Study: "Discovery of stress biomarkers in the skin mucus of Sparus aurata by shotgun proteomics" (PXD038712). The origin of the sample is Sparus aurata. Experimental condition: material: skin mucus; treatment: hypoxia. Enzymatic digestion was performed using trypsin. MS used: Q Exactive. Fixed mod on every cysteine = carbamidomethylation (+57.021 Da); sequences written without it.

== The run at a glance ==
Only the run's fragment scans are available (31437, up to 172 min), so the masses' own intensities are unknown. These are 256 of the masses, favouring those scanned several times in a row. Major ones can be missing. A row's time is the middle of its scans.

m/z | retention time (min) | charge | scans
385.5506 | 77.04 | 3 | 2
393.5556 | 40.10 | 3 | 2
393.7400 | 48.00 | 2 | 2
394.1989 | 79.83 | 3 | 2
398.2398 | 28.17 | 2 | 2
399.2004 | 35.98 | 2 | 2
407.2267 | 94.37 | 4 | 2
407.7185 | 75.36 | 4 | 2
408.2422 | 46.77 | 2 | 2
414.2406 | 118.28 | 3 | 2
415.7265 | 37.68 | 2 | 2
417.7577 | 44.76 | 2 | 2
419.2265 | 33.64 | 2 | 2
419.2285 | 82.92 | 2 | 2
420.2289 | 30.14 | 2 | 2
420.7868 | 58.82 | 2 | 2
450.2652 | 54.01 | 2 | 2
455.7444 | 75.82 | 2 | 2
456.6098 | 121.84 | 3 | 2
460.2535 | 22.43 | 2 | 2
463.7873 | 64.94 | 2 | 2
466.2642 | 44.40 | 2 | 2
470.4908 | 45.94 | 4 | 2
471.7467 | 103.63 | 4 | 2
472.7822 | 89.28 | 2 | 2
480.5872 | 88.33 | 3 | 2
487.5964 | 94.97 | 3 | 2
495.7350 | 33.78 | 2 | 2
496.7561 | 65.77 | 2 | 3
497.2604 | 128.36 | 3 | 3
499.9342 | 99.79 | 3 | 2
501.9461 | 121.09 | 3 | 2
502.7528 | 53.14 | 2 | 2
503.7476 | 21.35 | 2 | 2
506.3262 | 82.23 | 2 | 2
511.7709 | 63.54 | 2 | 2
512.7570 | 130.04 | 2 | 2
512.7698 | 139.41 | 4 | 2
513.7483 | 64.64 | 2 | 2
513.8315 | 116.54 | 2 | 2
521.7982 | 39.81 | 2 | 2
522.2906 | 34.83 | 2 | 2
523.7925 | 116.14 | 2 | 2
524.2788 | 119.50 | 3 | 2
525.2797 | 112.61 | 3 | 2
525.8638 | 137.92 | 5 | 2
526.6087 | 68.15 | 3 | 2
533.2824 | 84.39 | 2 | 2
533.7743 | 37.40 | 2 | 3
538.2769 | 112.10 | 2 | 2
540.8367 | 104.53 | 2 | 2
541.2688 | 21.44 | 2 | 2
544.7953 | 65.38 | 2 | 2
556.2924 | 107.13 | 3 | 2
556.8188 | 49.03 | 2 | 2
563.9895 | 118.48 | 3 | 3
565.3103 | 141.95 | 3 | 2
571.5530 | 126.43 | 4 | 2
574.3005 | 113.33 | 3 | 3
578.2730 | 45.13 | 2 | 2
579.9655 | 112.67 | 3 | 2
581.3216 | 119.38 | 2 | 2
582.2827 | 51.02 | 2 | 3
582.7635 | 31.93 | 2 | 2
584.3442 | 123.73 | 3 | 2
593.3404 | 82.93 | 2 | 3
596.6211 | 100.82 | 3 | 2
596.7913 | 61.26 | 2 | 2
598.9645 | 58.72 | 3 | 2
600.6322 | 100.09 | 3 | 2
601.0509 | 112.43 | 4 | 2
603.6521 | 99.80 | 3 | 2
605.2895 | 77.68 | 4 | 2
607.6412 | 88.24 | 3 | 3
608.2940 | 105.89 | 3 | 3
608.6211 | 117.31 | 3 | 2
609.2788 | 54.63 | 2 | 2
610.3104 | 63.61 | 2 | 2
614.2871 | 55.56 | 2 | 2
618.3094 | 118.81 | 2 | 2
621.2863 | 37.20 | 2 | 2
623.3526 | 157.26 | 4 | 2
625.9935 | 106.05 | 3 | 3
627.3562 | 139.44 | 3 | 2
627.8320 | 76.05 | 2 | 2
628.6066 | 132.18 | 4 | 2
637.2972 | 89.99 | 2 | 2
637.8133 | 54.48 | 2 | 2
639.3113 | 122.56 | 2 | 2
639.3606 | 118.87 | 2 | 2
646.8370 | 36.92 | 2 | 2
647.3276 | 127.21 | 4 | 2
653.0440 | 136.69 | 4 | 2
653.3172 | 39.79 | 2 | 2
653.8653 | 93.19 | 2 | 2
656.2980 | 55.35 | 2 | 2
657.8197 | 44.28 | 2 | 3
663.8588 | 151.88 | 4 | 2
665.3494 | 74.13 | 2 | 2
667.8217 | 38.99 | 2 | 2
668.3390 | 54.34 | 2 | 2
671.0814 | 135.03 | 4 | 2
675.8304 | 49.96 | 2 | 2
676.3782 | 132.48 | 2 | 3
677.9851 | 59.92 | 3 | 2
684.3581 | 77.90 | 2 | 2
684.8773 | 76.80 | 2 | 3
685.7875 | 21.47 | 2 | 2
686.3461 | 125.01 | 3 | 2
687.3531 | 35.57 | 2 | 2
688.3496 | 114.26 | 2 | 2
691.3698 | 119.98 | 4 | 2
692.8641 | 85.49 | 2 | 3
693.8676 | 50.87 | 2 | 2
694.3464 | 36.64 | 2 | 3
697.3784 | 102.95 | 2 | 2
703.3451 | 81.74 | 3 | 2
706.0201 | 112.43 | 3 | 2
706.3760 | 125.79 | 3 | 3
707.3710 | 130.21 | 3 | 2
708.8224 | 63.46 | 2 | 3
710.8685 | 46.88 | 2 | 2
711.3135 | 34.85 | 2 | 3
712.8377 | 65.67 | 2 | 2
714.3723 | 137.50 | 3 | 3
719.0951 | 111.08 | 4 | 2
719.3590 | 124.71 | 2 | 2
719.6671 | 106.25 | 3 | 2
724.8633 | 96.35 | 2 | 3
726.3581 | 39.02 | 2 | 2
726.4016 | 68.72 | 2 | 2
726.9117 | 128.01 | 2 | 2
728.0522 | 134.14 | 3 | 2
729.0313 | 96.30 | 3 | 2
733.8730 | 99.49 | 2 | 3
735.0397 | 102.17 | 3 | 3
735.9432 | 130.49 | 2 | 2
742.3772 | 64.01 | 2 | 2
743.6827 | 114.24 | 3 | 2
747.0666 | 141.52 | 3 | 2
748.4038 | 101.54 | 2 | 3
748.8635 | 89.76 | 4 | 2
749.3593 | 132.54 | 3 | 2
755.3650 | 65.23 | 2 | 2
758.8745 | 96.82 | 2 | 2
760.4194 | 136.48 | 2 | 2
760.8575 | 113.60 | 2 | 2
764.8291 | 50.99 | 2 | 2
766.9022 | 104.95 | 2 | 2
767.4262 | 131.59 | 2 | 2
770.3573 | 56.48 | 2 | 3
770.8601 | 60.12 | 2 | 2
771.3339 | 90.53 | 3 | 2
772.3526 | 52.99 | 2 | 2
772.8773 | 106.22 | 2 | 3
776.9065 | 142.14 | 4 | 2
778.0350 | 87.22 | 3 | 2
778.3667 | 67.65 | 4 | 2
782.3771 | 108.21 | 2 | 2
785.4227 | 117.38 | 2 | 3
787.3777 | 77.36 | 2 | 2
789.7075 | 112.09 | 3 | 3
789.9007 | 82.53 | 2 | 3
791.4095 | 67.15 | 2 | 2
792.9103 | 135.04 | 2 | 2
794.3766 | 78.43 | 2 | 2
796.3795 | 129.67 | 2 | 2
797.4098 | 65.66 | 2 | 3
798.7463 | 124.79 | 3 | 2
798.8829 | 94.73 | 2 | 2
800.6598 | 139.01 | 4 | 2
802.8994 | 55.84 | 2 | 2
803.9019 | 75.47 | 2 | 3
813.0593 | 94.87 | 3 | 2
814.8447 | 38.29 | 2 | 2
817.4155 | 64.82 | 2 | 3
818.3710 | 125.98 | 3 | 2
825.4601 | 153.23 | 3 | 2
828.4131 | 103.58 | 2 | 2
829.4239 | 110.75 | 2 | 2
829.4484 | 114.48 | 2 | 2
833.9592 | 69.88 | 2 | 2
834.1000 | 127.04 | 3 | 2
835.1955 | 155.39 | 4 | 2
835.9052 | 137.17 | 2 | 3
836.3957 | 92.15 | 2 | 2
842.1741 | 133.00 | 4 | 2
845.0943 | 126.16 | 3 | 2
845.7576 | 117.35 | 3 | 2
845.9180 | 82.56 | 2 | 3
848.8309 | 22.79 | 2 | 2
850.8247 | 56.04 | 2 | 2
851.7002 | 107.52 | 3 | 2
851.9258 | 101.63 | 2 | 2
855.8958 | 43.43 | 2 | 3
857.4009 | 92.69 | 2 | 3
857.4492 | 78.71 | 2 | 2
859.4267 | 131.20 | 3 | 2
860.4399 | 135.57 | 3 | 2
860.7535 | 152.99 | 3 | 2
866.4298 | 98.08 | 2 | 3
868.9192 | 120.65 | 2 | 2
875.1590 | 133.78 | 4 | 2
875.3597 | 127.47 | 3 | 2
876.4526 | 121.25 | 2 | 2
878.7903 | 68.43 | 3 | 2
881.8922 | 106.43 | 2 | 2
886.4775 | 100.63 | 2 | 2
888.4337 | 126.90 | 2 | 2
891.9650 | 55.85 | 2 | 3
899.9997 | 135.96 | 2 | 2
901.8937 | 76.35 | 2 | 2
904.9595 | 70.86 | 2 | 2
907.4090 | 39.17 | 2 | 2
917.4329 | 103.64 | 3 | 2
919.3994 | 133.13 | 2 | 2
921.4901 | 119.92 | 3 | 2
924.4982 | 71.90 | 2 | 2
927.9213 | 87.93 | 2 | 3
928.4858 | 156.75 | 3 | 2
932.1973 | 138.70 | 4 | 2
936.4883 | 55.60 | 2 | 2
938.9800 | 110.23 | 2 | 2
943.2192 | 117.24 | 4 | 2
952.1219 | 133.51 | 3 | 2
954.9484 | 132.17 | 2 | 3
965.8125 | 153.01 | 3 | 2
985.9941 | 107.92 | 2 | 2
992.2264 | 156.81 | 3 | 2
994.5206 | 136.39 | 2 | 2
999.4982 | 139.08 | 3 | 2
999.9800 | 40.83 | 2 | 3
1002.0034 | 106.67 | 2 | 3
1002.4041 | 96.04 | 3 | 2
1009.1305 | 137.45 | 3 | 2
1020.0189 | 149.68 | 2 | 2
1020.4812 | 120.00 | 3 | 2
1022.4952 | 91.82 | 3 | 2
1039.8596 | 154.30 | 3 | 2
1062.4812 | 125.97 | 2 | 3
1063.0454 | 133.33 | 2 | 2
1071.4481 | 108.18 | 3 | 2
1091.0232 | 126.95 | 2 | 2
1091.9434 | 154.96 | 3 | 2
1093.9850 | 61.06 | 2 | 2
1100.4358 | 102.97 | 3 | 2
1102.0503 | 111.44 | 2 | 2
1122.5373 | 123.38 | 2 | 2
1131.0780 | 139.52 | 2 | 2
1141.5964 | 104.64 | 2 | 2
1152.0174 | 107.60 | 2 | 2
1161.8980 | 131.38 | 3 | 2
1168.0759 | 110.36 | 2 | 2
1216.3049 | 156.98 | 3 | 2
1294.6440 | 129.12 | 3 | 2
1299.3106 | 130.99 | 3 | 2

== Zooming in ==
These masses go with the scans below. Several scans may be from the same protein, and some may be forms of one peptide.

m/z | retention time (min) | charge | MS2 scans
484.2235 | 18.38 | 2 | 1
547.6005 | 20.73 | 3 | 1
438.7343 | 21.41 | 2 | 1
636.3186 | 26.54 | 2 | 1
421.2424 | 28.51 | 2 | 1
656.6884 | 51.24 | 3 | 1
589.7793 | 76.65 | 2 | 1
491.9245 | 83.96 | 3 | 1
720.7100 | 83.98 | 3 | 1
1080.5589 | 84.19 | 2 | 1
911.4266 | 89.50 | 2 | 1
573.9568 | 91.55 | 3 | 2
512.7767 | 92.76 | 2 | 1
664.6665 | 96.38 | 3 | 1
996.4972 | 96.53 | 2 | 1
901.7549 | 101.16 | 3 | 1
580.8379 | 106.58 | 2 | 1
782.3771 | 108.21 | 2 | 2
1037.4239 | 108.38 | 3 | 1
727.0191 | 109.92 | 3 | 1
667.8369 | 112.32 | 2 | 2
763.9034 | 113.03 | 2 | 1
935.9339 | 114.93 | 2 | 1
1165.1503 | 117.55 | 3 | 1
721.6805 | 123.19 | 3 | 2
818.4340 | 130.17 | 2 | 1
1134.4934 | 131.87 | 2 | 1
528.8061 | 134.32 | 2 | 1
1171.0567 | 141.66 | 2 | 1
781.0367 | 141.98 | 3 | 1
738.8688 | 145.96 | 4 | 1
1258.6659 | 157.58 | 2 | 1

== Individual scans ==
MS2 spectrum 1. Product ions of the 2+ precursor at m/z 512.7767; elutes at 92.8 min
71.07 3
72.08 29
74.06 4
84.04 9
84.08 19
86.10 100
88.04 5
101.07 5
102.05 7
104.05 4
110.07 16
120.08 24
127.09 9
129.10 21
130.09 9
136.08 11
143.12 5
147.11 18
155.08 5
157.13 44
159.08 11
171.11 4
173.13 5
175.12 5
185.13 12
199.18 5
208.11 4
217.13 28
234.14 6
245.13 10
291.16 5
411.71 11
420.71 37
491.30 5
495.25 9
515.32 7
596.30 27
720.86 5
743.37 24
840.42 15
Top hit: ALPFTGFGSK
Confidence: high, 99%
Next best: none close
From: PDZ and LIM domain 1 (elfin) (PDLIM1, A0A671XU00)
Assigned peaks: {"Imm-T": 74.06, "Imm-K-NH3": 84.08, "Imm-L/I": 86.10, "Imm-F": 120.08, "y1-H2O": 129.10, "y1-NH3": 130.09, "y1": 147.11, "a2": 157.13, "TG internal": 159.08, "b2": 185.13, "PF-CO internal": 217.13, "y2": 234.14, "PF internal": 245.13, "y3": 291.16, "y8-H2O^2": 411.71, "y8^2": 420.71, "y5": 495.25, "y6": 596.30, "y7": 743.37, "y8": 840.42}

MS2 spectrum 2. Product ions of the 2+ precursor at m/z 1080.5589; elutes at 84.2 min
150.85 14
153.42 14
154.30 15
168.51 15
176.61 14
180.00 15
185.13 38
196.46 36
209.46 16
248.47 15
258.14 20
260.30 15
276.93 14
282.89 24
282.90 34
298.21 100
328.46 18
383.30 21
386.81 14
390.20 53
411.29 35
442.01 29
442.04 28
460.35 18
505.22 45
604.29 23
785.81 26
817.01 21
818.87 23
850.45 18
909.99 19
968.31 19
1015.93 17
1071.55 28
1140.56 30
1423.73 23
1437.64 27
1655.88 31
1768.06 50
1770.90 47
Top hit: ALLLLAQGSRDESTTVDNEK
Confidence: fairly high, 90%
Next best: none close
From: Annexin (ANXA3, A0A671XHX9)
Assigned peaks: {"b2": 185.13, "y2-H2O": 258.14, "b3": 298.21, "a4": 383.30, "y3": 390.20, "b4": 411.29, "y4": 505.22, "y5": 604.29, "y15^2": 818.87, "precursor-H2O^2": 1071.55, "y13": 1437.64, "b16": 1655.88, "b17": 1770.90}

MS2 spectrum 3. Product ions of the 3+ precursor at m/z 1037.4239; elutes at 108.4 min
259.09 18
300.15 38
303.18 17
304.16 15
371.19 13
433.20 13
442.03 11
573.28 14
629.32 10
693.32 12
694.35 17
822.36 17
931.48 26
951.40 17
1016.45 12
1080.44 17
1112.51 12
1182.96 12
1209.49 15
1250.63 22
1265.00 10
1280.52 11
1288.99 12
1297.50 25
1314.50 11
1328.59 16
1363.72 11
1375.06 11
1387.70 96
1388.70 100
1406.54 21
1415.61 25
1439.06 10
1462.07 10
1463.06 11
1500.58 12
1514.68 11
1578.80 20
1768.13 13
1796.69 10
Top hit: AVEAFNDTEEHAEEEEAEEEELM(ox)EER
Confidence: fairly high, 90%
Next best: none close
From: Major vault protein (MVP, A0A671WGR6)
Assigned peaks: {"b3": 300.15, "y2": 304.16, "b4": 371.19, "y3": 433.20, "y5-CH4SO": 629.32, "y5": 693.32, "y6": 822.36, "y7": 951.40, "y8-CH4SO": 1016.45, "y8": 1080.44, "y9": 1209.49, "y10": 1280.52, "y24-NH3^2": 1462.07, "y14": 1796.69}

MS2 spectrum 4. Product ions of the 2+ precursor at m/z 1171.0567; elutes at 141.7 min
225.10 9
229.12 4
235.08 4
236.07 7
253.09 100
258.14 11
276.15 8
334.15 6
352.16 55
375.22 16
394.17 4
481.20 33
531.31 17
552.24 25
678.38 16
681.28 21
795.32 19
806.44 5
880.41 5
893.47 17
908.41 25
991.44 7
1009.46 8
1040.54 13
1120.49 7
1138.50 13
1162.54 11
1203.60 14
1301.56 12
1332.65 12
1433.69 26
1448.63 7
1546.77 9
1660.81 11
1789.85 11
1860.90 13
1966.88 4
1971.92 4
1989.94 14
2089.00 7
Top hit: DHVEAENLTEYFSQFGVVEK
Confidence: high, 99%
Next best: none close
From: RRM domain-containing protein (A0A671Y6Y4)
Assigned peaks: {"a2": 225.10, "VE internal": 229.12, "b2-H2O": 235.08, "b2": 253.09, "y2-H2O": 258.14, "y2": 276.15, "b3-H2O": 334.15, "b3": 352.16, "y3": 375.22, "b4": 481.20, "y5": 531.31, "b5": 552.24, "y6": 678.38, "b6": 681.28, "b7": 795.32, "y7": 806.44, "a8": 880.41, "y8": 893.47, "b8": 908.41, "b9-H2O": 991.44, "b9": 1009.46, "y9": 1040.54, "b10-H2O": 1120.49, "b10": 1138.50, "precursor-NH3^2": 1162.54, "y10": 1203.60, "b11": 1301.56, "y11": 1332.65, "y12": 1433.69, "b12": 1448.63, "y13": 1546.77, "y14": 1660.81, "y15": 1789.85, "y16": 1860.90, "b17": 1966.88, "y17-H2O": 1971.92, "y17": 1989.94, "y18": 2089.00}

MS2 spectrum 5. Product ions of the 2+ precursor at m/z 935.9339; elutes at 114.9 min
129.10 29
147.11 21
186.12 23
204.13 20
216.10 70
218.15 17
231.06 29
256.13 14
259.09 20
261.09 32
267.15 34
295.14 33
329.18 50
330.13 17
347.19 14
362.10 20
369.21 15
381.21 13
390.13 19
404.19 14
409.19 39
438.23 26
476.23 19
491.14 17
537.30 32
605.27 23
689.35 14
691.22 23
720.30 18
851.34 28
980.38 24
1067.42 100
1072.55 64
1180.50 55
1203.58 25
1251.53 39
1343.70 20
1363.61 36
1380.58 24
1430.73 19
Top hit: FFNVCGSQELEQDLGK
Confidence: fairly high, 90%
Next best: none close
From: RAD50 double strand break repair protein (RAD50, A0A671V2P3)
Assigned peaks: {"y1-H2O": 129.10, "y1": 147.11, "y2-H2O": 186.12, "y2": 204.13, "a2": 267.15, "b2": 295.14, "b3": 409.19, "y6": 689.35, "y11": 1203.58, "y12": 1363.61}
Probable co-eluting peptide: DDMEEALSEMDEEEAK, charge 2, m/z 935.87; its peaks: y2 218.15, b2 231.06, y3 347.19, b3 362.10, y4 476.23, b4 491.14, y5 605.27, b6 691.22, y6 720.30, y7 851.34, y8 980.38, y9 1067.42, y10 1180.50, y11 1251.53, y12 1380.58

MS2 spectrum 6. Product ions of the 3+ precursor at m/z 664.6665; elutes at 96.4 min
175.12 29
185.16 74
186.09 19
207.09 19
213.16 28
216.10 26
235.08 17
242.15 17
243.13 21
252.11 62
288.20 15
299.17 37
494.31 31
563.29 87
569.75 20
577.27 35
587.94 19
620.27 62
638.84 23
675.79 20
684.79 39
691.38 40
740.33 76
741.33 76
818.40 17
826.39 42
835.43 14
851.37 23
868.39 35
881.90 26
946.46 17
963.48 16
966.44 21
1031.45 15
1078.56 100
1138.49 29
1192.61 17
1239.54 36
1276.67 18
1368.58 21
Top hit: VLQGILETGDCDKPSGFR
Confidence: high, 99%
Next best: none close
From: PDZ and LIM domain 1 (elfin) (PDLIM1, A0A671XU00)
Assigned peaks: {"y1": 175.12, "a2": 185.16, "QG internal": 186.09, "b2": 213.16, "LE internal": 243.13, "LQG internal": 299.17, "y5": 563.29, "y10^2": 569.75, "y11^2": 620.27, "y12-H2O^2": 675.79, "y12^2": 684.79, "y6": 691.38, "y13^2": 741.33, "y15^2": 826.39, "y16-NH3^2": 881.90, "y8": 966.44, "y10": 1138.49, "y11": 1239.54, "y12": 1368.58}
Probable co-eluting peptide: QLVHELDQYQYCELR, charge 3, m/z 665.32; its peaks: b2 242.15, y2 288.20, y4 577.27, y5 740.33, b7 835.43, y6 868.39, b8 963.48, y7 1031.45

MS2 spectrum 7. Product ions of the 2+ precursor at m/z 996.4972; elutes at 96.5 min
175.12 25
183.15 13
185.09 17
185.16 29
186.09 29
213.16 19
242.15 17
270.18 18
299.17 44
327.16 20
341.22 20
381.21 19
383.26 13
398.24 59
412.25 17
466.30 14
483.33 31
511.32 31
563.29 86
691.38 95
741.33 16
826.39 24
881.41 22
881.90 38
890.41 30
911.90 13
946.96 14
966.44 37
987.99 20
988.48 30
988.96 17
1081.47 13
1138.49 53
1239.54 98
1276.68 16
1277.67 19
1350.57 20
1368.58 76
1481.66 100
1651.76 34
Same neutral mass as scan 6, in a different charge state and at about the same time. Recurring here: scan 6's y5, y6, y8, y10, y11, y12, y13^2 and y15^2.
Top hit: VLQGILETGDCDKPSGFR
Confidence: high, 99%
Next best: none close
From: PDZ and LIM domain 1 (elfin) (PDLIM1, A0A671XU00)
Assigned peaks: {"y1": 175.12, "PS internal": 185.09, "a2": 185.16, "QG internal": 186.09, "b2": 213.16, "LQ internal": 242.15, "LQG internal": 299.17, "b3": 341.22, "b4-NH3": 381.21, "b4": 398.24, "LQGI internal": 412.25, "a5": 483.33, "b5": 511.32, "y5": 563.29, "y6": 691.38, "y13^2": 741.33, "y15^2": 826.39, "y16-H2O^2": 881.41, "y16-NH3^2": 881.90, "y16^2": 890.41, "y17^2": 946.96, "y8": 966.44, "y9": 1081.47, "y10": 1138.49, "y11": 1239.54, "y12-H2O": 1350.57, "y12": 1368.58, "y13": 1481.66, "y15": 1651.76}

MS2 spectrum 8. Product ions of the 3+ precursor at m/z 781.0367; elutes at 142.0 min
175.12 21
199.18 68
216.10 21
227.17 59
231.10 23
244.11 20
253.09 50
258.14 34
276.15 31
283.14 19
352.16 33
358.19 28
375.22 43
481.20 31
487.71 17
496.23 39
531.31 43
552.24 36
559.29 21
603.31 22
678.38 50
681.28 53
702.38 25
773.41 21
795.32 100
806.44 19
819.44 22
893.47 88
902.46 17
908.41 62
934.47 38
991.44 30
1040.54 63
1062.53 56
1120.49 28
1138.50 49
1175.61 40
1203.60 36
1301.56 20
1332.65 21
Same neutral mass as scan 4, at another charge and at about the same time. Recurring here: scan 4's y3, y5, y6, y7, y8, y9, y10 and y11.
Top hit: DHVEAENLTEYFSQFGVVEK
Confidence: high, 99%
Next best: none close
From: RRM domain-containing protein (A0A671Y6Y4)
Assigned peaks: {"SQ internal": 216.10, "TE internal": 231.10, "b2": 253.09, "y2-H2O": 258.14, "y2": 276.15, "b3": 352.16, "y3": 375.22, "b4": 481.20, "b9-H2O^2": 496.23, "y5": 531.31, "b5": 552.24, "y6": 678.38, "b6": 681.28, "b7": 795.32, "y7": 806.44, "y8": 893.47, "b8": 908.41, "b9-H2O": 991.44, "y9": 1040.54, "b10-H2O": 1120.49, "b10": 1138.50, "y10": 1203.60, "b11": 1301.56, "y11": 1332.65}

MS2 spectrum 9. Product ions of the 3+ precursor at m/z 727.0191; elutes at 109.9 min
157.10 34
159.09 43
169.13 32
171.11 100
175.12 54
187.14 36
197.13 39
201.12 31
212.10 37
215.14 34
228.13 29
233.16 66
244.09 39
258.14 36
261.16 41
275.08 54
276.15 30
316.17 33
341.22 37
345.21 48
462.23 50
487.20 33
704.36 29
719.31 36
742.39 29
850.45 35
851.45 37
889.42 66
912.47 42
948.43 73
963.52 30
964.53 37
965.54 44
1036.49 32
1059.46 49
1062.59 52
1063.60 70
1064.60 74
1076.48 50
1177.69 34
Top hit: AVIGHTYM(ox)LTQDEELWEK
Confidence: high, 99%
Next best: none close
From: Major vault protein (MVP, A0A671WGR6)
Assigned peaks: {"Imm-W": 159.09, "b2": 171.11, "y2-H2O": 258.14, "y2": 276.15, "b4": 341.22, "y3": 462.23, "DEEL internal": 487.20, "y5": 704.36, "b7": 742.39, "b8": 889.42, "y7": 948.43, "y8-NH3": 1059.46, "y8": 1076.48}

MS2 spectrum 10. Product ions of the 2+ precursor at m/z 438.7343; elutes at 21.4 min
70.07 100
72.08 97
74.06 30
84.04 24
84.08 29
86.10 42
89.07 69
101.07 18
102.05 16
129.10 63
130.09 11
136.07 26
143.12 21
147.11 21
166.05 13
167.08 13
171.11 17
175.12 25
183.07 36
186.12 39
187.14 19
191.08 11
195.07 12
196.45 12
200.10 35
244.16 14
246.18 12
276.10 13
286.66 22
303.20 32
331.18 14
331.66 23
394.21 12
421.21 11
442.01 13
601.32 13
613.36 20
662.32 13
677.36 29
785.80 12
Top hit: AQGM(ox)AVGKV
Confidence: fairly high, 90%
Next best: none close
From: Prefoldin subunit 6 (PFDN6, A0A671WJ76)
Assigned peaks: {"Imm-V": 72.08, "Imm-Q-NH3": 84.04, "Imm-K-NH3": 84.08, "Imm-Q": 101.07, "b2-NH3": 183.07, "b2": 200.10, "y2": 246.18, "GM(ox)A internal": 276.10, "y3": 303.20, "y7-CH4SO": 613.36, "y7": 677.36}

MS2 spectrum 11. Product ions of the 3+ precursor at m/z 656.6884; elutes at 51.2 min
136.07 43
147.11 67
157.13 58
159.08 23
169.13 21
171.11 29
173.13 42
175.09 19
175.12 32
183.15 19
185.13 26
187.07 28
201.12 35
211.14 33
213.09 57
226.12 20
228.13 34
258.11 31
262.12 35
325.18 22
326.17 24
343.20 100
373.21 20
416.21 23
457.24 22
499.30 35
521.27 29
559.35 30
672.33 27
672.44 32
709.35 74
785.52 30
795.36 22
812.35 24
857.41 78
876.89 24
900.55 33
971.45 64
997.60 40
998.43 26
Top hit: AISREDANNPDILANVKK
Confidence: high, 99%
Next best: none close
From: RRM domain-containing protein (A0A671Y6Y4)
Assigned peaks: {"y1": 147.11, "a2": 157.13, "b2": 185.13, "PDI internal": 326.17, "y9^2": 499.30, "y5": 559.35, "b6": 672.33, "y6": 672.44, "y7": 785.52, "b8": 857.41, "y8": 900.55, "b9": 971.45, "y9": 997.60}

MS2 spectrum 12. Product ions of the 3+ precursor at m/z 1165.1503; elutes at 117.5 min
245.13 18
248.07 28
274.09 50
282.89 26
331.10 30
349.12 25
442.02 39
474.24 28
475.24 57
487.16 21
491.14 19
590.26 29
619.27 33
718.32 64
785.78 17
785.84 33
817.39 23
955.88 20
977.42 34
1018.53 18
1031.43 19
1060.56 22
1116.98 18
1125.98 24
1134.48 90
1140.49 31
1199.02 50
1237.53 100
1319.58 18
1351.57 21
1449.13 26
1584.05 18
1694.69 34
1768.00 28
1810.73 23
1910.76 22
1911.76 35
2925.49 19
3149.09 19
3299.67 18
Top hit: no reliable match

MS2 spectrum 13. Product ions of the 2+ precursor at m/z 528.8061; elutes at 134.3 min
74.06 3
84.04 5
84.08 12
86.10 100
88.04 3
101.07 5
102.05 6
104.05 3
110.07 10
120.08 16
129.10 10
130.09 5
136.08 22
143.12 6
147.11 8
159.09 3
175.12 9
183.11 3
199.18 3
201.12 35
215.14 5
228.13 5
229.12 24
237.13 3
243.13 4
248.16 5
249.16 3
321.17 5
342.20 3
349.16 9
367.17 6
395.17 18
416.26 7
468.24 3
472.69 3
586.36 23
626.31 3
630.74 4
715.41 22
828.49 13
Top hit: DLLEGLLQR
Confidence: high, 99%
Next best: none close
From: G protein-coupled receptor kinase (GRK3, A0A671XWZ7)
Assigned peaks: {"Imm-E-H2O": 84.04, "Imm-L/I": 86.10, "a1": 88.04, "Imm-Q": 101.07, "Imm-E": 102.05, "y1": 175.12, "a2": 201.12, "LE-CO internal": 215.14, "b2": 229.12, "LE internal": 243.13, "b3": 342.20, "y3": 416.26, "y5": 586.36, "y6": 715.41, "y7": 828.49}

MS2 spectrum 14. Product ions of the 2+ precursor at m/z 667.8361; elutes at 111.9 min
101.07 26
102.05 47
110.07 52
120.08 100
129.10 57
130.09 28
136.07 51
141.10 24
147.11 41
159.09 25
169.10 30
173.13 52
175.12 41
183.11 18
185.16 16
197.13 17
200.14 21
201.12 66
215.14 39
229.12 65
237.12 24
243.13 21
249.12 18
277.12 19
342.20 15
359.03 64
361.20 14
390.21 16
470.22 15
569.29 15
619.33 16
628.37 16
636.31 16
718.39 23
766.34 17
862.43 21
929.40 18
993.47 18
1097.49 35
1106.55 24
Top hit: VELMNEVEMLK
Confidence: fairly high, 90%
Next best: none close
From: Microtubule-associated protein RP/EB family member 1 (MAPRE1, A0A671Z0T7)
Assigned peaks: {"Imm-E": 102.05, "y1-H2O": 129.10, "y1-NH3": 130.09, "y1": 147.11, "a2": 201.12, "b2": 229.12, "b3": 342.20, "y7": 862.43, "y8": 993.47, "y9": 1106.55}

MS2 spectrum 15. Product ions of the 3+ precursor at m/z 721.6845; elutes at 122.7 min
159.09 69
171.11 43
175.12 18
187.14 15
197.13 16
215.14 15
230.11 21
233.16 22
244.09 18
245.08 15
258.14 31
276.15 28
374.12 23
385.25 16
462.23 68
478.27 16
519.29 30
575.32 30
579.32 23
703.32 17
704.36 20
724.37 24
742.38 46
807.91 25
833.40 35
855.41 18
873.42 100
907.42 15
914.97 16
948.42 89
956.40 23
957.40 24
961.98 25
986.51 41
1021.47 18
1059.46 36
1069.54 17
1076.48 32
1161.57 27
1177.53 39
Against scan 9, the neutral mass is about 16.00 Da lighter. Shared peaks include that scan's b2, b7, y2, y3, y5, y7 and y8. Moved by the same mass: scan 9's b8 to 873.42.
Top hit: AVIGHTYMLTQDEELWEK
Confidence: high, 99%
Next best: none close
From: Major vault protein (MVP, A0A671WGR6)
Assigned peaks: {"Imm-W": 159.09, "b2": 171.11, "LT-CO internal": 187.14, "LT-H2O internal": 197.13, "LT internal": 215.14, "TQ internal": 230.11, "QD internal": 244.09, "DE internal": 245.08, "y2-H2O": 258.14, "y2": 276.15, "DEE internal": 374.12, "y3": 462.23, "b5": 478.27, "y4": 575.32, "b6": 579.32, "y5": 704.36, "b7-H2O": 724.37, "b7": 742.38, "y6": 833.40, "b8-H2O": 855.41, "b8": 873.42, "y7": 948.42, "b9": 986.51, "y8-NH3": 1059.46, "b10-H2O": 1069.54, "y8": 1076.48, "y9": 1177.53}

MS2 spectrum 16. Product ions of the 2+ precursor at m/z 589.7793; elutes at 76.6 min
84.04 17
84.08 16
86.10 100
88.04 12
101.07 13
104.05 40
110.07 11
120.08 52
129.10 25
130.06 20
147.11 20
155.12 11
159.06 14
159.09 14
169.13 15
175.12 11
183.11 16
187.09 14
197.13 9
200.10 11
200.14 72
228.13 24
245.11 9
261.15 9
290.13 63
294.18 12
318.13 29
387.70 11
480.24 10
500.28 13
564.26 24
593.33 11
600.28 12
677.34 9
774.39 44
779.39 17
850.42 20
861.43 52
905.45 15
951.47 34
Top hit: MWSPLSSEGGK
Confidence: high, 99%
Next best: none close
From: PDZ and LIM domain 1 (elfin) (PDLIM1, A0A671XU00)
Assigned peaks: {"Imm-E-H2O": 84.04, "Imm-K-NH3": 84.08, "Imm-L/I": 86.10, "Imm-M": 104.05, "y1-H2O": 129.10, "y1": 147.11, "Imm-W": 159.09, "y3": 261.15, "a2": 290.13, "b2": 318.13, "y8^2": 387.70, "y6": 564.26, "y7": 677.34, "y8": 774.39, "y9": 861.43}
Probable co-eluting peptide: NLTAGELGEFK, charge 2, m/z 589.81; its peaks: b2 228.13, y2 294.18, y4 480.24, y5 593.33, y7 779.39, y8 850.42, y9 951.47

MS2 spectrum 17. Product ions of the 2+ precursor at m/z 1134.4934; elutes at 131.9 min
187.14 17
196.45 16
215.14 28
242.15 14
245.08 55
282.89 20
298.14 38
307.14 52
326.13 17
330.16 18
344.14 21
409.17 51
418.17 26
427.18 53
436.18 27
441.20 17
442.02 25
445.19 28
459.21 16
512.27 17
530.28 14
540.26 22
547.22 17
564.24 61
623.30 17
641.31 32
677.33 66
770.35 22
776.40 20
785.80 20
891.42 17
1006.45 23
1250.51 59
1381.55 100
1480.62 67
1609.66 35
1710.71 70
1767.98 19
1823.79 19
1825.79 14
Top hit: EDVTLTEVMDEDDVLQECK
Confidence: high, 99%
Next best: none close
From: Protein phosphatase 6, regulatory subunit 3 (PPP6R3, A0A671XV44)
Assigned peaks: {"TL-CO internal": 187.14, "TL internal": 215.14, "LQ internal": 242.15, "b2": 245.08, "y2": 307.14, "b3-H2O": 326.13, "TEV internal": 330.16, "b3": 344.14, "y3-H2O": 418.17, "b4-H2O": 427.18, "y3": 436.18, "b4": 445.19, "b5-H2O": 540.26, "y4-NH3": 547.22, "y4": 564.24, "b6-H2O": 641.31, "y5": 677.33, "b7-H2O": 770.35, "y6": 776.40, "y7": 891.42, "y8": 1006.45, "y10": 1250.51, "y11": 1381.55, "y12": 1480.62, "y13": 1609.66, "y14": 1710.71, "y15": 1823.79}

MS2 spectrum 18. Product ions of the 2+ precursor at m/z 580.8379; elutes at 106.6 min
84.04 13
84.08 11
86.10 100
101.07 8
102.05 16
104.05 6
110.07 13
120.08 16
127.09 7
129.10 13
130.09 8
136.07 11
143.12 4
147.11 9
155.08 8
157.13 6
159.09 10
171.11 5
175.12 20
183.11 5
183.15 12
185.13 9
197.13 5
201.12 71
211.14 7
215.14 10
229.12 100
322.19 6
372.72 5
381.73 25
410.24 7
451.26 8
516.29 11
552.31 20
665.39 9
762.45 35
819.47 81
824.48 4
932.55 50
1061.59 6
Top hit: VEIGPLTYIR
Confidence: high, 99%
Next best: none close
From: Major vault protein (MVP, A0A671WGR6)
Assigned peaks: {"Imm-E-H2O": 84.04, "Imm-L/I": 86.10, "Imm-E": 102.05, "GP-CO internal": 127.09, "Imm-Y": 136.07, "IG-CO internal": 143.12, "GP internal": 155.08, "IG internal": 171.11, "y1": 175.12, "PL-CO internal": 183.15, "LT-H2O internal": 197.13, "a2": 201.12, "PL internal": 211.14, "LT internal": 215.14, "b2": 229.12, "y6-H2O^2": 372.72, "y6^2": 381.73, "y7^2": 410.24, "y3": 451.26, "y4": 552.31, "y5": 665.39, "y6": 762.45, "y7": 819.47, "y8": 932.55, "y9": 1061.59}

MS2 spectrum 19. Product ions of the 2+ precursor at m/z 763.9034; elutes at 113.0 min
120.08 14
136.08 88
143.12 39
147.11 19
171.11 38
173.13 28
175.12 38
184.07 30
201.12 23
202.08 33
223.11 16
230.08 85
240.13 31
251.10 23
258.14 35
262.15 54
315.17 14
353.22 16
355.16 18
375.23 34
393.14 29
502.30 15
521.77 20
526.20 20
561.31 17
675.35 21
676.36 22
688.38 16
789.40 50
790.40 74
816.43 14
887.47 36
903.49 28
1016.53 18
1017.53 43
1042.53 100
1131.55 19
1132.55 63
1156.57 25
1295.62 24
Top hit: GISLNPEQWNQLK
Confidence: high, 99%
Next best: none close
From: Activated RNA polymerase II transcriptional coactivator p15 (sub1, A0A671VEF8)
Assigned peaks: {"a2": 143.12, "y1": 147.11, "b2": 171.11, "b3-H2O": 240.13, "b3": 258.14, "SLN internal": 315.17, "b4-H2O": 353.22, "PEQ internal": 355.16, "y4": 502.30, "y8^2": 521.77, "y5": 688.38, "y6": 816.43, "y8": 1042.53, "y9": 1156.57}
Probable co-eluting peptide: NDYDNLNNWLSR, charge 2, m/z 762.35; its peaks: y1 175.12, b2 230.08, y2 262.15, y3 375.23, b3 393.14, y4 561.31, y5 675.35, y6 789.40, y8 1016.53, y9 1131.55

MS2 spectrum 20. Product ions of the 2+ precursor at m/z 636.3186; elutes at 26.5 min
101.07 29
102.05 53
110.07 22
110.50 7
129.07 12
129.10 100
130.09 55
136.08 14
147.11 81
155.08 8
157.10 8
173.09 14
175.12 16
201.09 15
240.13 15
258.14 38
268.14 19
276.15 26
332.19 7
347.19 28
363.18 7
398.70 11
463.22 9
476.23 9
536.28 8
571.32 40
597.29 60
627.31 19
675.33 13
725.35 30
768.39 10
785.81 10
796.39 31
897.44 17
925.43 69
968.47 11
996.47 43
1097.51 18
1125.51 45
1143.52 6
Top hit: (pyro)-QRITDQAEAEK
Confidence: fairly high, 90%
Next best: none close
From: Major vault protein (MVP, A0A671WGR6)
Assigned peaks: {"Imm-Q": 101.07, "Imm-E": 102.05, "y1-H2O": 129.10, "y1-NH3": 130.09, "y1": 147.11, "AE-CO internal": 173.09, "AE internal": 201.09, "y2-H2O": 258.14, "b2": 268.14, "y2": 276.15, "y3": 347.19, "b6^2": 363.18, "b7^2": 398.70, "b8^2": 463.22, "y4": 476.23, "b5": 597.29, "precursor-H2O^2": 627.31, "y6": 675.33, "b6": 725.35, "a7": 768.39, "b7": 796.39, "a8": 897.44, "b8": 925.43, "a9": 968.47, "b9": 996.47, "a10": 1097.51, "b10": 1125.51}

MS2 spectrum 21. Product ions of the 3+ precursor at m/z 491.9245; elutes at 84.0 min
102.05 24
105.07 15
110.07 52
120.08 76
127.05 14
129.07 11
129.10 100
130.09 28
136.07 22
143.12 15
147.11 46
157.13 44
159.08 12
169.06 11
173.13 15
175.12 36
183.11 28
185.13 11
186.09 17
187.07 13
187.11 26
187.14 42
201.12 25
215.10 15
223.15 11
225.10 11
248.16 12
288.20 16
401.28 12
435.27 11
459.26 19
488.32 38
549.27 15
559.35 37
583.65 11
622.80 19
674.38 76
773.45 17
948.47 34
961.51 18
Top hit: GQESEGLVDASIIR
Confidence: high, 99%
Next best: none close
From: Major vault protein (MVP, A0A671WGR6)
Assigned peaks: {"Imm-E": 102.05, "b2-NH3": 169.06, "y1": 175.12, "b2": 186.09, "y2": 288.20, "y3": 401.28, "y4": 488.32, "y5": 559.35, "y6": 674.38, "y7": 773.45}

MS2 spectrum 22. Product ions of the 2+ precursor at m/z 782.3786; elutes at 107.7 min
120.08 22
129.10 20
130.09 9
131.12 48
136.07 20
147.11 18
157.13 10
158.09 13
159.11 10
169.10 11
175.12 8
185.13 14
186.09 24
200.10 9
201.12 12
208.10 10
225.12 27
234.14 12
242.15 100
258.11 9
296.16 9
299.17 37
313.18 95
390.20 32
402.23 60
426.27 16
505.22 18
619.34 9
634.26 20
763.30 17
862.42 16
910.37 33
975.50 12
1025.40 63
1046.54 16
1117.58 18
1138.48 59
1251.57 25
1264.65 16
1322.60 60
Top hit: LQALLDFEEDGGEK
Confidence: high, 99%
Next best: none close
From: Major vault protein (MVP, A0A671WGR6)
Assigned peaks: {"Imm-F": 120.08, "y1-H2O": 129.10, "y1-NH3": 130.09, "y1": 147.11, "AL-CO internal": 157.13, "AL internal": 185.13, "QA internal": 200.10, "b2-NH3": 225.12, "b2": 242.15, "b3-NH3": 296.16, "b3": 313.18, "y4": 390.20, "b4": 426.27, "y5": 505.22, "y6": 634.26, "y7": 763.30, "y8": 910.37, "y9": 1025.40, "y10": 1138.48, "y11": 1251.57, "y12": 1322.60}

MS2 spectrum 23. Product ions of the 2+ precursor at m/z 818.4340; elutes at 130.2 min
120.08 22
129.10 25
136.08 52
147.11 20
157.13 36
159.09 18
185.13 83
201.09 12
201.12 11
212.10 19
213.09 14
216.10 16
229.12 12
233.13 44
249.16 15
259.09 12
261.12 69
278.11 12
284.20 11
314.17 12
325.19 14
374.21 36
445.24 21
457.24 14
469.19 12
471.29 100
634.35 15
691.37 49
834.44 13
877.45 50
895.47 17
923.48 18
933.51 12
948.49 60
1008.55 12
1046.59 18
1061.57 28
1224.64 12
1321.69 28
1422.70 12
Top hit: IAEPYIAWGYPNLK at M+1
Confidence: fairly high, 90%
Next best: none close
From: Large ribosomal subunit protein uL30 (RPL7, A0A671XS97)
Assigned peaks: {"y1-H2O": 129.10, "Imm-Y": 136.08, "y1": 147.11, "a2": 157.13, "Imm-W": 159.09, "b2": 185.13, "AE internal": 201.09, "PN internal": 212.10, "PY-CO internal": 233.13, "PY internal": 261.12, "b3": 314.17, "PNL internal": 325.19, "PYI internal": 374.21, "PYIA internal": 445.24, "y4": 471.29, "y5": 634.35, "y6": 691.37, "y7": 877.45, "y8": 948.49, "y9": 1061.57, "y10": 1224.64, "y11": 1321.69}

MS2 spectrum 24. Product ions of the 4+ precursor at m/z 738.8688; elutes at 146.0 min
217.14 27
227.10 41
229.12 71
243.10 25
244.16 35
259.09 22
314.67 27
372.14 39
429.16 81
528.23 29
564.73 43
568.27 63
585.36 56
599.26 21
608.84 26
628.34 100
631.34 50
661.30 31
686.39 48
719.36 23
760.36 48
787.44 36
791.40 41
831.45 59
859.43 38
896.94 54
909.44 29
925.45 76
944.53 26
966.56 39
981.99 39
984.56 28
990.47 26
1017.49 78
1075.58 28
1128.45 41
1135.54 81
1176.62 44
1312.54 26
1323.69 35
Top hit: VVFGPEMVMLGPDEQFTMLSLSGDKPK
Confidence: fairly high, 90%
Next best: none close
From: Major vault protein (MVP, A0A671WGR6)
Assigned peaks: {"y2": 244.16, "y6": 631.34, "b7": 760.36, "y8": 831.45, "b8": 859.43, "y16^2": 896.94, "y17^2": 925.45, "y9": 944.53, "y18^2": 981.99, "b9": 990.47, "y10": 1075.58, "y11": 1176.62, "y12": 1323.69}

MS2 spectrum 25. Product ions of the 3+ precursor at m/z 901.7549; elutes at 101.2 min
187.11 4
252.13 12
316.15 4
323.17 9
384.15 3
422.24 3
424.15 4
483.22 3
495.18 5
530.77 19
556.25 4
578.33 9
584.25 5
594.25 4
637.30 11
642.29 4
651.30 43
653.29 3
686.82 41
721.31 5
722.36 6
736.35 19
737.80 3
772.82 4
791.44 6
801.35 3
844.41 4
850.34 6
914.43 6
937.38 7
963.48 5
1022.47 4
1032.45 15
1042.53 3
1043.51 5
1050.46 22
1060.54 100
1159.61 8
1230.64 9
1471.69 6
Top hit: unidentified

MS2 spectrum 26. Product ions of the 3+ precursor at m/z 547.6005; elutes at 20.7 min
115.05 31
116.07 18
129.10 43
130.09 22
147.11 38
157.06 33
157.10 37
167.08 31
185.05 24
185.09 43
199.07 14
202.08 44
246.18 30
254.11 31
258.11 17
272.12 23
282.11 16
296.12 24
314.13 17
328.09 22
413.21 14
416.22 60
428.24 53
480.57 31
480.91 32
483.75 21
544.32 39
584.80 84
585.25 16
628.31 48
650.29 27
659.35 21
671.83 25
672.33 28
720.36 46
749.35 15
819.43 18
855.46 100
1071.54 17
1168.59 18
Top hit: SNPSSPSEPVDKPGSR
Confidence: high, 99%
Next best: none close
From: Potassium channel tetramerization domain containing 2 (KCTD2, A0A671YHF2)
Assigned peaks: {"PS-CO internal": 157.10, "PS-H2O internal": 167.08, "b2-NH3": 185.05, "PS internal": 185.09, "b2": 202.08, "PSS-H2O internal": 254.11, "PSS internal": 272.12, "b3-NH3": 282.11, "PSE-H2O internal": 296.12, "PSE internal": 314.13, "y4": 416.22, "y8^2": 428.24, "y14^3": 480.57, "y14^3 13C": 480.91, "y9-H2O^2": 483.75, "y5": 544.32, "y11^2": 584.80, "PSSPSE internal": 585.25, "y12^2": 628.31, "y6": 659.35, "y13^2": 671.83, "y13^2 13C": 672.33, "y14^2": 720.36, "y8": 855.46, "y10": 1071.54, "y11": 1168.59}

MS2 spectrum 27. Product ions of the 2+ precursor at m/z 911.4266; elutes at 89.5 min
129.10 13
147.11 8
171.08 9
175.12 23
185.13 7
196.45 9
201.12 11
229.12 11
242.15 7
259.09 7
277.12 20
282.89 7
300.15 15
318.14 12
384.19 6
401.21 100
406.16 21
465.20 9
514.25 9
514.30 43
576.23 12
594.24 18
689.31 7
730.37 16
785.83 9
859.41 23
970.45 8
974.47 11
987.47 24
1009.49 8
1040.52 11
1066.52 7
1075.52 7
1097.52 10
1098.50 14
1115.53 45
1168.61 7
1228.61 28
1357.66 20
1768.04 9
Top hit: STFEEIQQETDIPER
Confidence: high, 99%
Next best: none close
From: Cullin 3 (CUL3, A0A671WA75)
Assigned peaks: {"b2-H2O": 171.08, "y1": 175.12, "DI-CO internal": 201.12, "DI internal": 229.12, "IQ internal": 242.15, "EE internal": 259.09, "FE internal": 277.12, "b3-H2O": 318.14, "y3-NH3": 384.19, "y3": 401.21, "FEE internal": 406.16, "b4": 465.20, "y4": 514.30, "b5-H2O": 576.23, "b5": 594.24, "b6-H2O": 689.31, "y6": 730.37, "y7": 859.41, "y8-NH3": 970.45, "y8": 987.47, "y9-H2O": 1097.52, "y9-NH3": 1098.50, "y9": 1115.53, "y10": 1228.61, "y11": 1357.66}

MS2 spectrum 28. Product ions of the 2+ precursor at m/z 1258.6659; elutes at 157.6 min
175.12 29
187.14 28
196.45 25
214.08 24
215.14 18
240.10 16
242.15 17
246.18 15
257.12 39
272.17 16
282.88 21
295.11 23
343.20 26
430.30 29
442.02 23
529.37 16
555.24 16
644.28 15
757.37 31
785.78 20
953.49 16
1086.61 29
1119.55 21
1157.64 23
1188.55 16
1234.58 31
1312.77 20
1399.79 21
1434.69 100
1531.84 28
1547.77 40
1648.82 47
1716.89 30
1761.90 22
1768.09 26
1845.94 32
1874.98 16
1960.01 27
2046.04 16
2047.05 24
Top hit: TLQQSIEGEMSGELEELLVAIVK
Confidence: fairly high, 90%
Next best: none close
From: Annexin (ANXA3, A0A671XHX9)
Assigned peaks: {"a2": 187.14, "b2": 215.14, "y2": 246.18, "b3": 343.20, "y4": 430.30, "y5": 529.37, "y12": 1312.77, "y13": 1399.79, "y16": 1716.89, "y17": 1845.94, "y19": 2046.04, "y19 13C": 2047.05}

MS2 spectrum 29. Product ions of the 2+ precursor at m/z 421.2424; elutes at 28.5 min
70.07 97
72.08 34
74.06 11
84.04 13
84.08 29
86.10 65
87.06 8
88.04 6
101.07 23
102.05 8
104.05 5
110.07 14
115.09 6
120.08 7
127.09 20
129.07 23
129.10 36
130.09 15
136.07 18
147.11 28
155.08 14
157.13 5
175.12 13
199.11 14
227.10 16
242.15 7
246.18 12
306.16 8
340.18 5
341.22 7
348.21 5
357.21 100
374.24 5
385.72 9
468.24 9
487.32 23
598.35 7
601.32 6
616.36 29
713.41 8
Top hit: AGPELQVK
Confidence: high, 99%
Next best: none close
From: Major vault protein (MVP, A0A671WGR6)
Assigned peaks: {"Imm-P": 70.07, "Imm-V": 72.08, "Imm-E-H2O": 84.04, "Imm-K-NH3": 84.08, "Imm-L/I": 86.10, "a2": 101.07, "Imm-E": 102.05, "GP-CO internal": 127.09, "b2": 129.07, "y1-H2O": 129.10, "y1-NH3": 130.09, "y1": 147.11, "GP internal": 155.08, "PE-CO internal": 199.11, "PE internal": 227.10, "LQ internal": 242.15, "y2": 246.18, "PEL internal": 340.18, "LQV internal": 341.22, "y6-H2O^2": 348.21, "y6^2": 357.21, "y3": 374.24, "y7^2": 385.72, "b5": 468.24, "y4": 487.32, "y5-H2O": 598.35, "y5": 616.36, "y6": 713.41}

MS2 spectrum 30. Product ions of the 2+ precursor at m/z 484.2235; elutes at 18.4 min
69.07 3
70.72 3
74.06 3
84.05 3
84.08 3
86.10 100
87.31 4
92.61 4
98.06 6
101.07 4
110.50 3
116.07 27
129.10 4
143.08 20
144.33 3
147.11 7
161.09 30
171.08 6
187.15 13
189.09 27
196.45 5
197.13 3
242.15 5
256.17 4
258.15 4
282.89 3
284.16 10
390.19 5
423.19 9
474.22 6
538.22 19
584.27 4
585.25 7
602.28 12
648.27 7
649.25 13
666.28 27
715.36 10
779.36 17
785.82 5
Top hit: STIQDM(ox)EK
Confidence: high, 99%
Next best: none close
From: Microtubule-associated protein RP/EB family member 1 (MAPRE1, A0A671Z0T7)
Assigned peaks: {"Imm-T": 74.06, "Imm-E-H2O": 84.05, "Imm-K-NH3": 84.08, "Imm-L/I": 86.10, "Imm-Q": 101.07, "y1-H2O": 129.10, "y1": 147.11, "a2": 161.09, "b2-H2O": 171.08, "b2": 189.09, "IQ internal": 242.15, "y2-H2O": 258.15, "b3-H2O": 284.16, "y6^2": 390.19, "y3": 423.19, "y4-CH4SO": 474.22, "y4": 538.22, "y5-CH4SO": 602.28, "y5-H2O": 648.27, "y5-NH3": 649.25, "y5": 666.28, "y6-CH4SO": 715.36, "y6": 779.36}

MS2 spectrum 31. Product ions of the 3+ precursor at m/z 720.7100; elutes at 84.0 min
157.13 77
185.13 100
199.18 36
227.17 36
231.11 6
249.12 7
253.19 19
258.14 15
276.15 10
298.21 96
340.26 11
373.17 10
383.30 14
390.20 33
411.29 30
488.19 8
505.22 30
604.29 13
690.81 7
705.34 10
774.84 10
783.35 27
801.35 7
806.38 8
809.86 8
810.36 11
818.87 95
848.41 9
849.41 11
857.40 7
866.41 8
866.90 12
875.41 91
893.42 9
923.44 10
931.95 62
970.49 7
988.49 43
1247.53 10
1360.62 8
The same neutral mass as scan 2, in a different charge state and at about the same time. Shared peaks include that scan's b2, b3, b4, y3, y4, y5 and y15^2.
Top hit: ALLLLAQGSRDESTTVDNEK
Confidence: high, 99%
Next best: none close
From: Annexin (ANXA3, A0A671XHX9)
Assigned peaks: {"a2": 157.13, "b2": 185.13, "LL-CO internal": 199.18, "LL internal": 227.17, "y2-H2O": 258.14, "y2": 276.15, "b3": 298.21, "LLL internal": 340.26, "y3-NH3": 373.17, "a4": 383.30, "y3": 390.20, "b4": 411.29, "y4-NH3": 488.19, "y4": 505.22, "y5": 604.29, "y12^2": 690.81, "y6": 705.34, "y14-NH3^2": 774.84, "y14^2": 783.35, "y7": 806.38, "y15-H2O^2": 809.86, "y15-NH3^2": 810.36, "y15^2": 818.87, "y16-H2O^2": 866.41, "y16-NH3^2": 866.90, "y16^2": 875.41, "y8": 893.42, "y17-NH3^2": 923.44, "y17^2": 931.95, "y18^2": 988.49}

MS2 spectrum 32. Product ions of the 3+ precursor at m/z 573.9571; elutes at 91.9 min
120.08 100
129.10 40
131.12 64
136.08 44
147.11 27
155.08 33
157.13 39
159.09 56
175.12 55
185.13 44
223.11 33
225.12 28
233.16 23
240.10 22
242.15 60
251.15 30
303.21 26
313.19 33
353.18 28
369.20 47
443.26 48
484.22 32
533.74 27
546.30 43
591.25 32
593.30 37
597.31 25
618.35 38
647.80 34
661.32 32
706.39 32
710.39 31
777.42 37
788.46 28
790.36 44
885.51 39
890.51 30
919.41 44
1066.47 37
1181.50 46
Compared with scan 22, this peptide measures about 156.11 Da heavier. Recurring here: that scan's b2 and b3. Moved by the same mass: scan 22's y1 to 303.21 (y2 here), y4 to 546.30 (y5 here), y5 to 661.32 (y6 here), y6 to 790.36 (y7 here), y7 to 919.41 (y8 here).
Top hit: LQALLDFEEDGGEKR
Confidence: high, 99%
Next best: none close
From: Major vault protein (MVP, A0A671WGR6)
Assigned peaks: {"Imm-F": 120.08, "AL-CO internal": 157.13, "y1": 175.12, "AL internal": 185.13, "b2-NH3": 225.12, "b2": 242.15, "y2": 303.21, "b3": 313.19, "y9^2": 533.74, "y5": 546.30, "y10^2": 591.25, "y11^2": 647.80, "y6": 661.32, "y7": 790.36, "y8": 919.41, "y9": 1066.47, "y10": 1181.50}

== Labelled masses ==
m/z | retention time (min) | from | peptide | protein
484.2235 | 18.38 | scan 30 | STIQDM(ox)EK | MAPRE1
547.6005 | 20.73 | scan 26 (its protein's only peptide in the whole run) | SNPSSPSEPVDKPGSR | KCTD2 (rests on one peptide)
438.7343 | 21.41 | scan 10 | AQGM(ox)AVGKV | PFDN6
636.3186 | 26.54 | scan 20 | (pyro)-QRITDQAEAEK | MVP
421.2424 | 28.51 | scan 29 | AGPELQVK | MVP
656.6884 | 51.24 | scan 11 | AISREDANNPDILANVKK | RRM domain-containing protein (A0A671Y6Y4)
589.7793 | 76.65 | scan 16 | MWSPLSSEGGK | PDLIM1
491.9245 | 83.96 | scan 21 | GQESEGLVDASIIR | MVP
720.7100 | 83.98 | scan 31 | ALLLLAQGSRDESTTVDNEK | ANXA3
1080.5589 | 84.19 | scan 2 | ALLLLAQGSRDESTTVDNEK | ANXA3
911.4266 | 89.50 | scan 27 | STFEEIQQETDIPER | CUL3
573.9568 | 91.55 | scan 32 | LQALLDFEEDGGEKR | MVP
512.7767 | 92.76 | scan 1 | ALPFTGFGSK | PDLIM1
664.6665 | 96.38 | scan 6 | VLQGILETGDCDKPSGFR | PDLIM1
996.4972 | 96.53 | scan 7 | VLQGILETGDCDKPSGFR | PDLIM1
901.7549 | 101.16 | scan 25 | unlabelled | -
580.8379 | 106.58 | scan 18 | VEIGPLTYIR | MVP
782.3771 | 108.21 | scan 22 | LQALLDFEEDGGEK | MVP
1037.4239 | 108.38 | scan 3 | AVEAFNDTEEHAEEEEAEEEELM(ox)EER | MVP
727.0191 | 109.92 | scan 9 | AVIGHTYM(ox)LTQDEELWEK | MVP
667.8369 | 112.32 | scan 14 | VELMNEVEMLK | MAPRE1
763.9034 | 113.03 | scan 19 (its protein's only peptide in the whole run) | GISLNPEQWNQLK | sub1 (rests on one peptide)
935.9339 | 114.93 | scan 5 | FFNVCGSQELEQDLGK | RAD50
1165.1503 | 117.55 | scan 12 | unlabelled | -
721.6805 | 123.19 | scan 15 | AVIGHTYMLTQDEELWEK | MVP
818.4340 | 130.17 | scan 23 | IAEPYIAWGYPNLK at M+1 | RPL7
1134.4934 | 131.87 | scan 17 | EDVTLTEVMDEDDVLQECK | PPP6R3
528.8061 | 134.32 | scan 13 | DLLEGLLQR | GRK3
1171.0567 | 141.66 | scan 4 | DHVEAENLTEYFSQFGVVEK | RRM domain-containing protein (A0A671Y6Y4)
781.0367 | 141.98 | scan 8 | DHVEAENLTEYFSQFGVVEK | RRM domain-containing protein (A0A671Y6Y4)
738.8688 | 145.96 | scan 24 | VVFGPEMVMLGPDEQFTMLSLSGDKPK | MVP
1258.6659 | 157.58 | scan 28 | TLQQSIEGEMSGELEELLVAIVK | ANXA3

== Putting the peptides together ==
- Scans 1, 6, 7 and 16: 3 peptides of PDZ and LIM domain 1 (elfin) (PDLIM1, A0A671XU00). These scans cover residues 87-97, 123-132 and 214-231 of its 322 residues.
- Scans 2, 28 and 31: 2 peptides of Annexin (ANXA3, A0A671XHX9). These scans cover residues 184-203 and 252-274 of its 352 residues.
- Scans 3, 9, 15, 18, 20, 21, 22, 24, 29 and 32: 9 peptides of Major vault protein (MVP, A0A671WGR6). These scans cover residues 9-22, 41-50, 136-150, 349-374, 434-451, 511-537, 712-722 and 834-841 of its 882 residues.
- Scans 4, 8 and 11: 2 peptides of RRM domain-containing protein (A0A671Y6Y4). These scans cover residues 81-98 and 106-125 of its 244 residues.
- Scans 14 and 30: 2 peptides of Microtubule-associated protein RP/EB family member 1 (MAPRE1, A0A671Z0T7). These scans cover residues 188-206 of its 258 residues.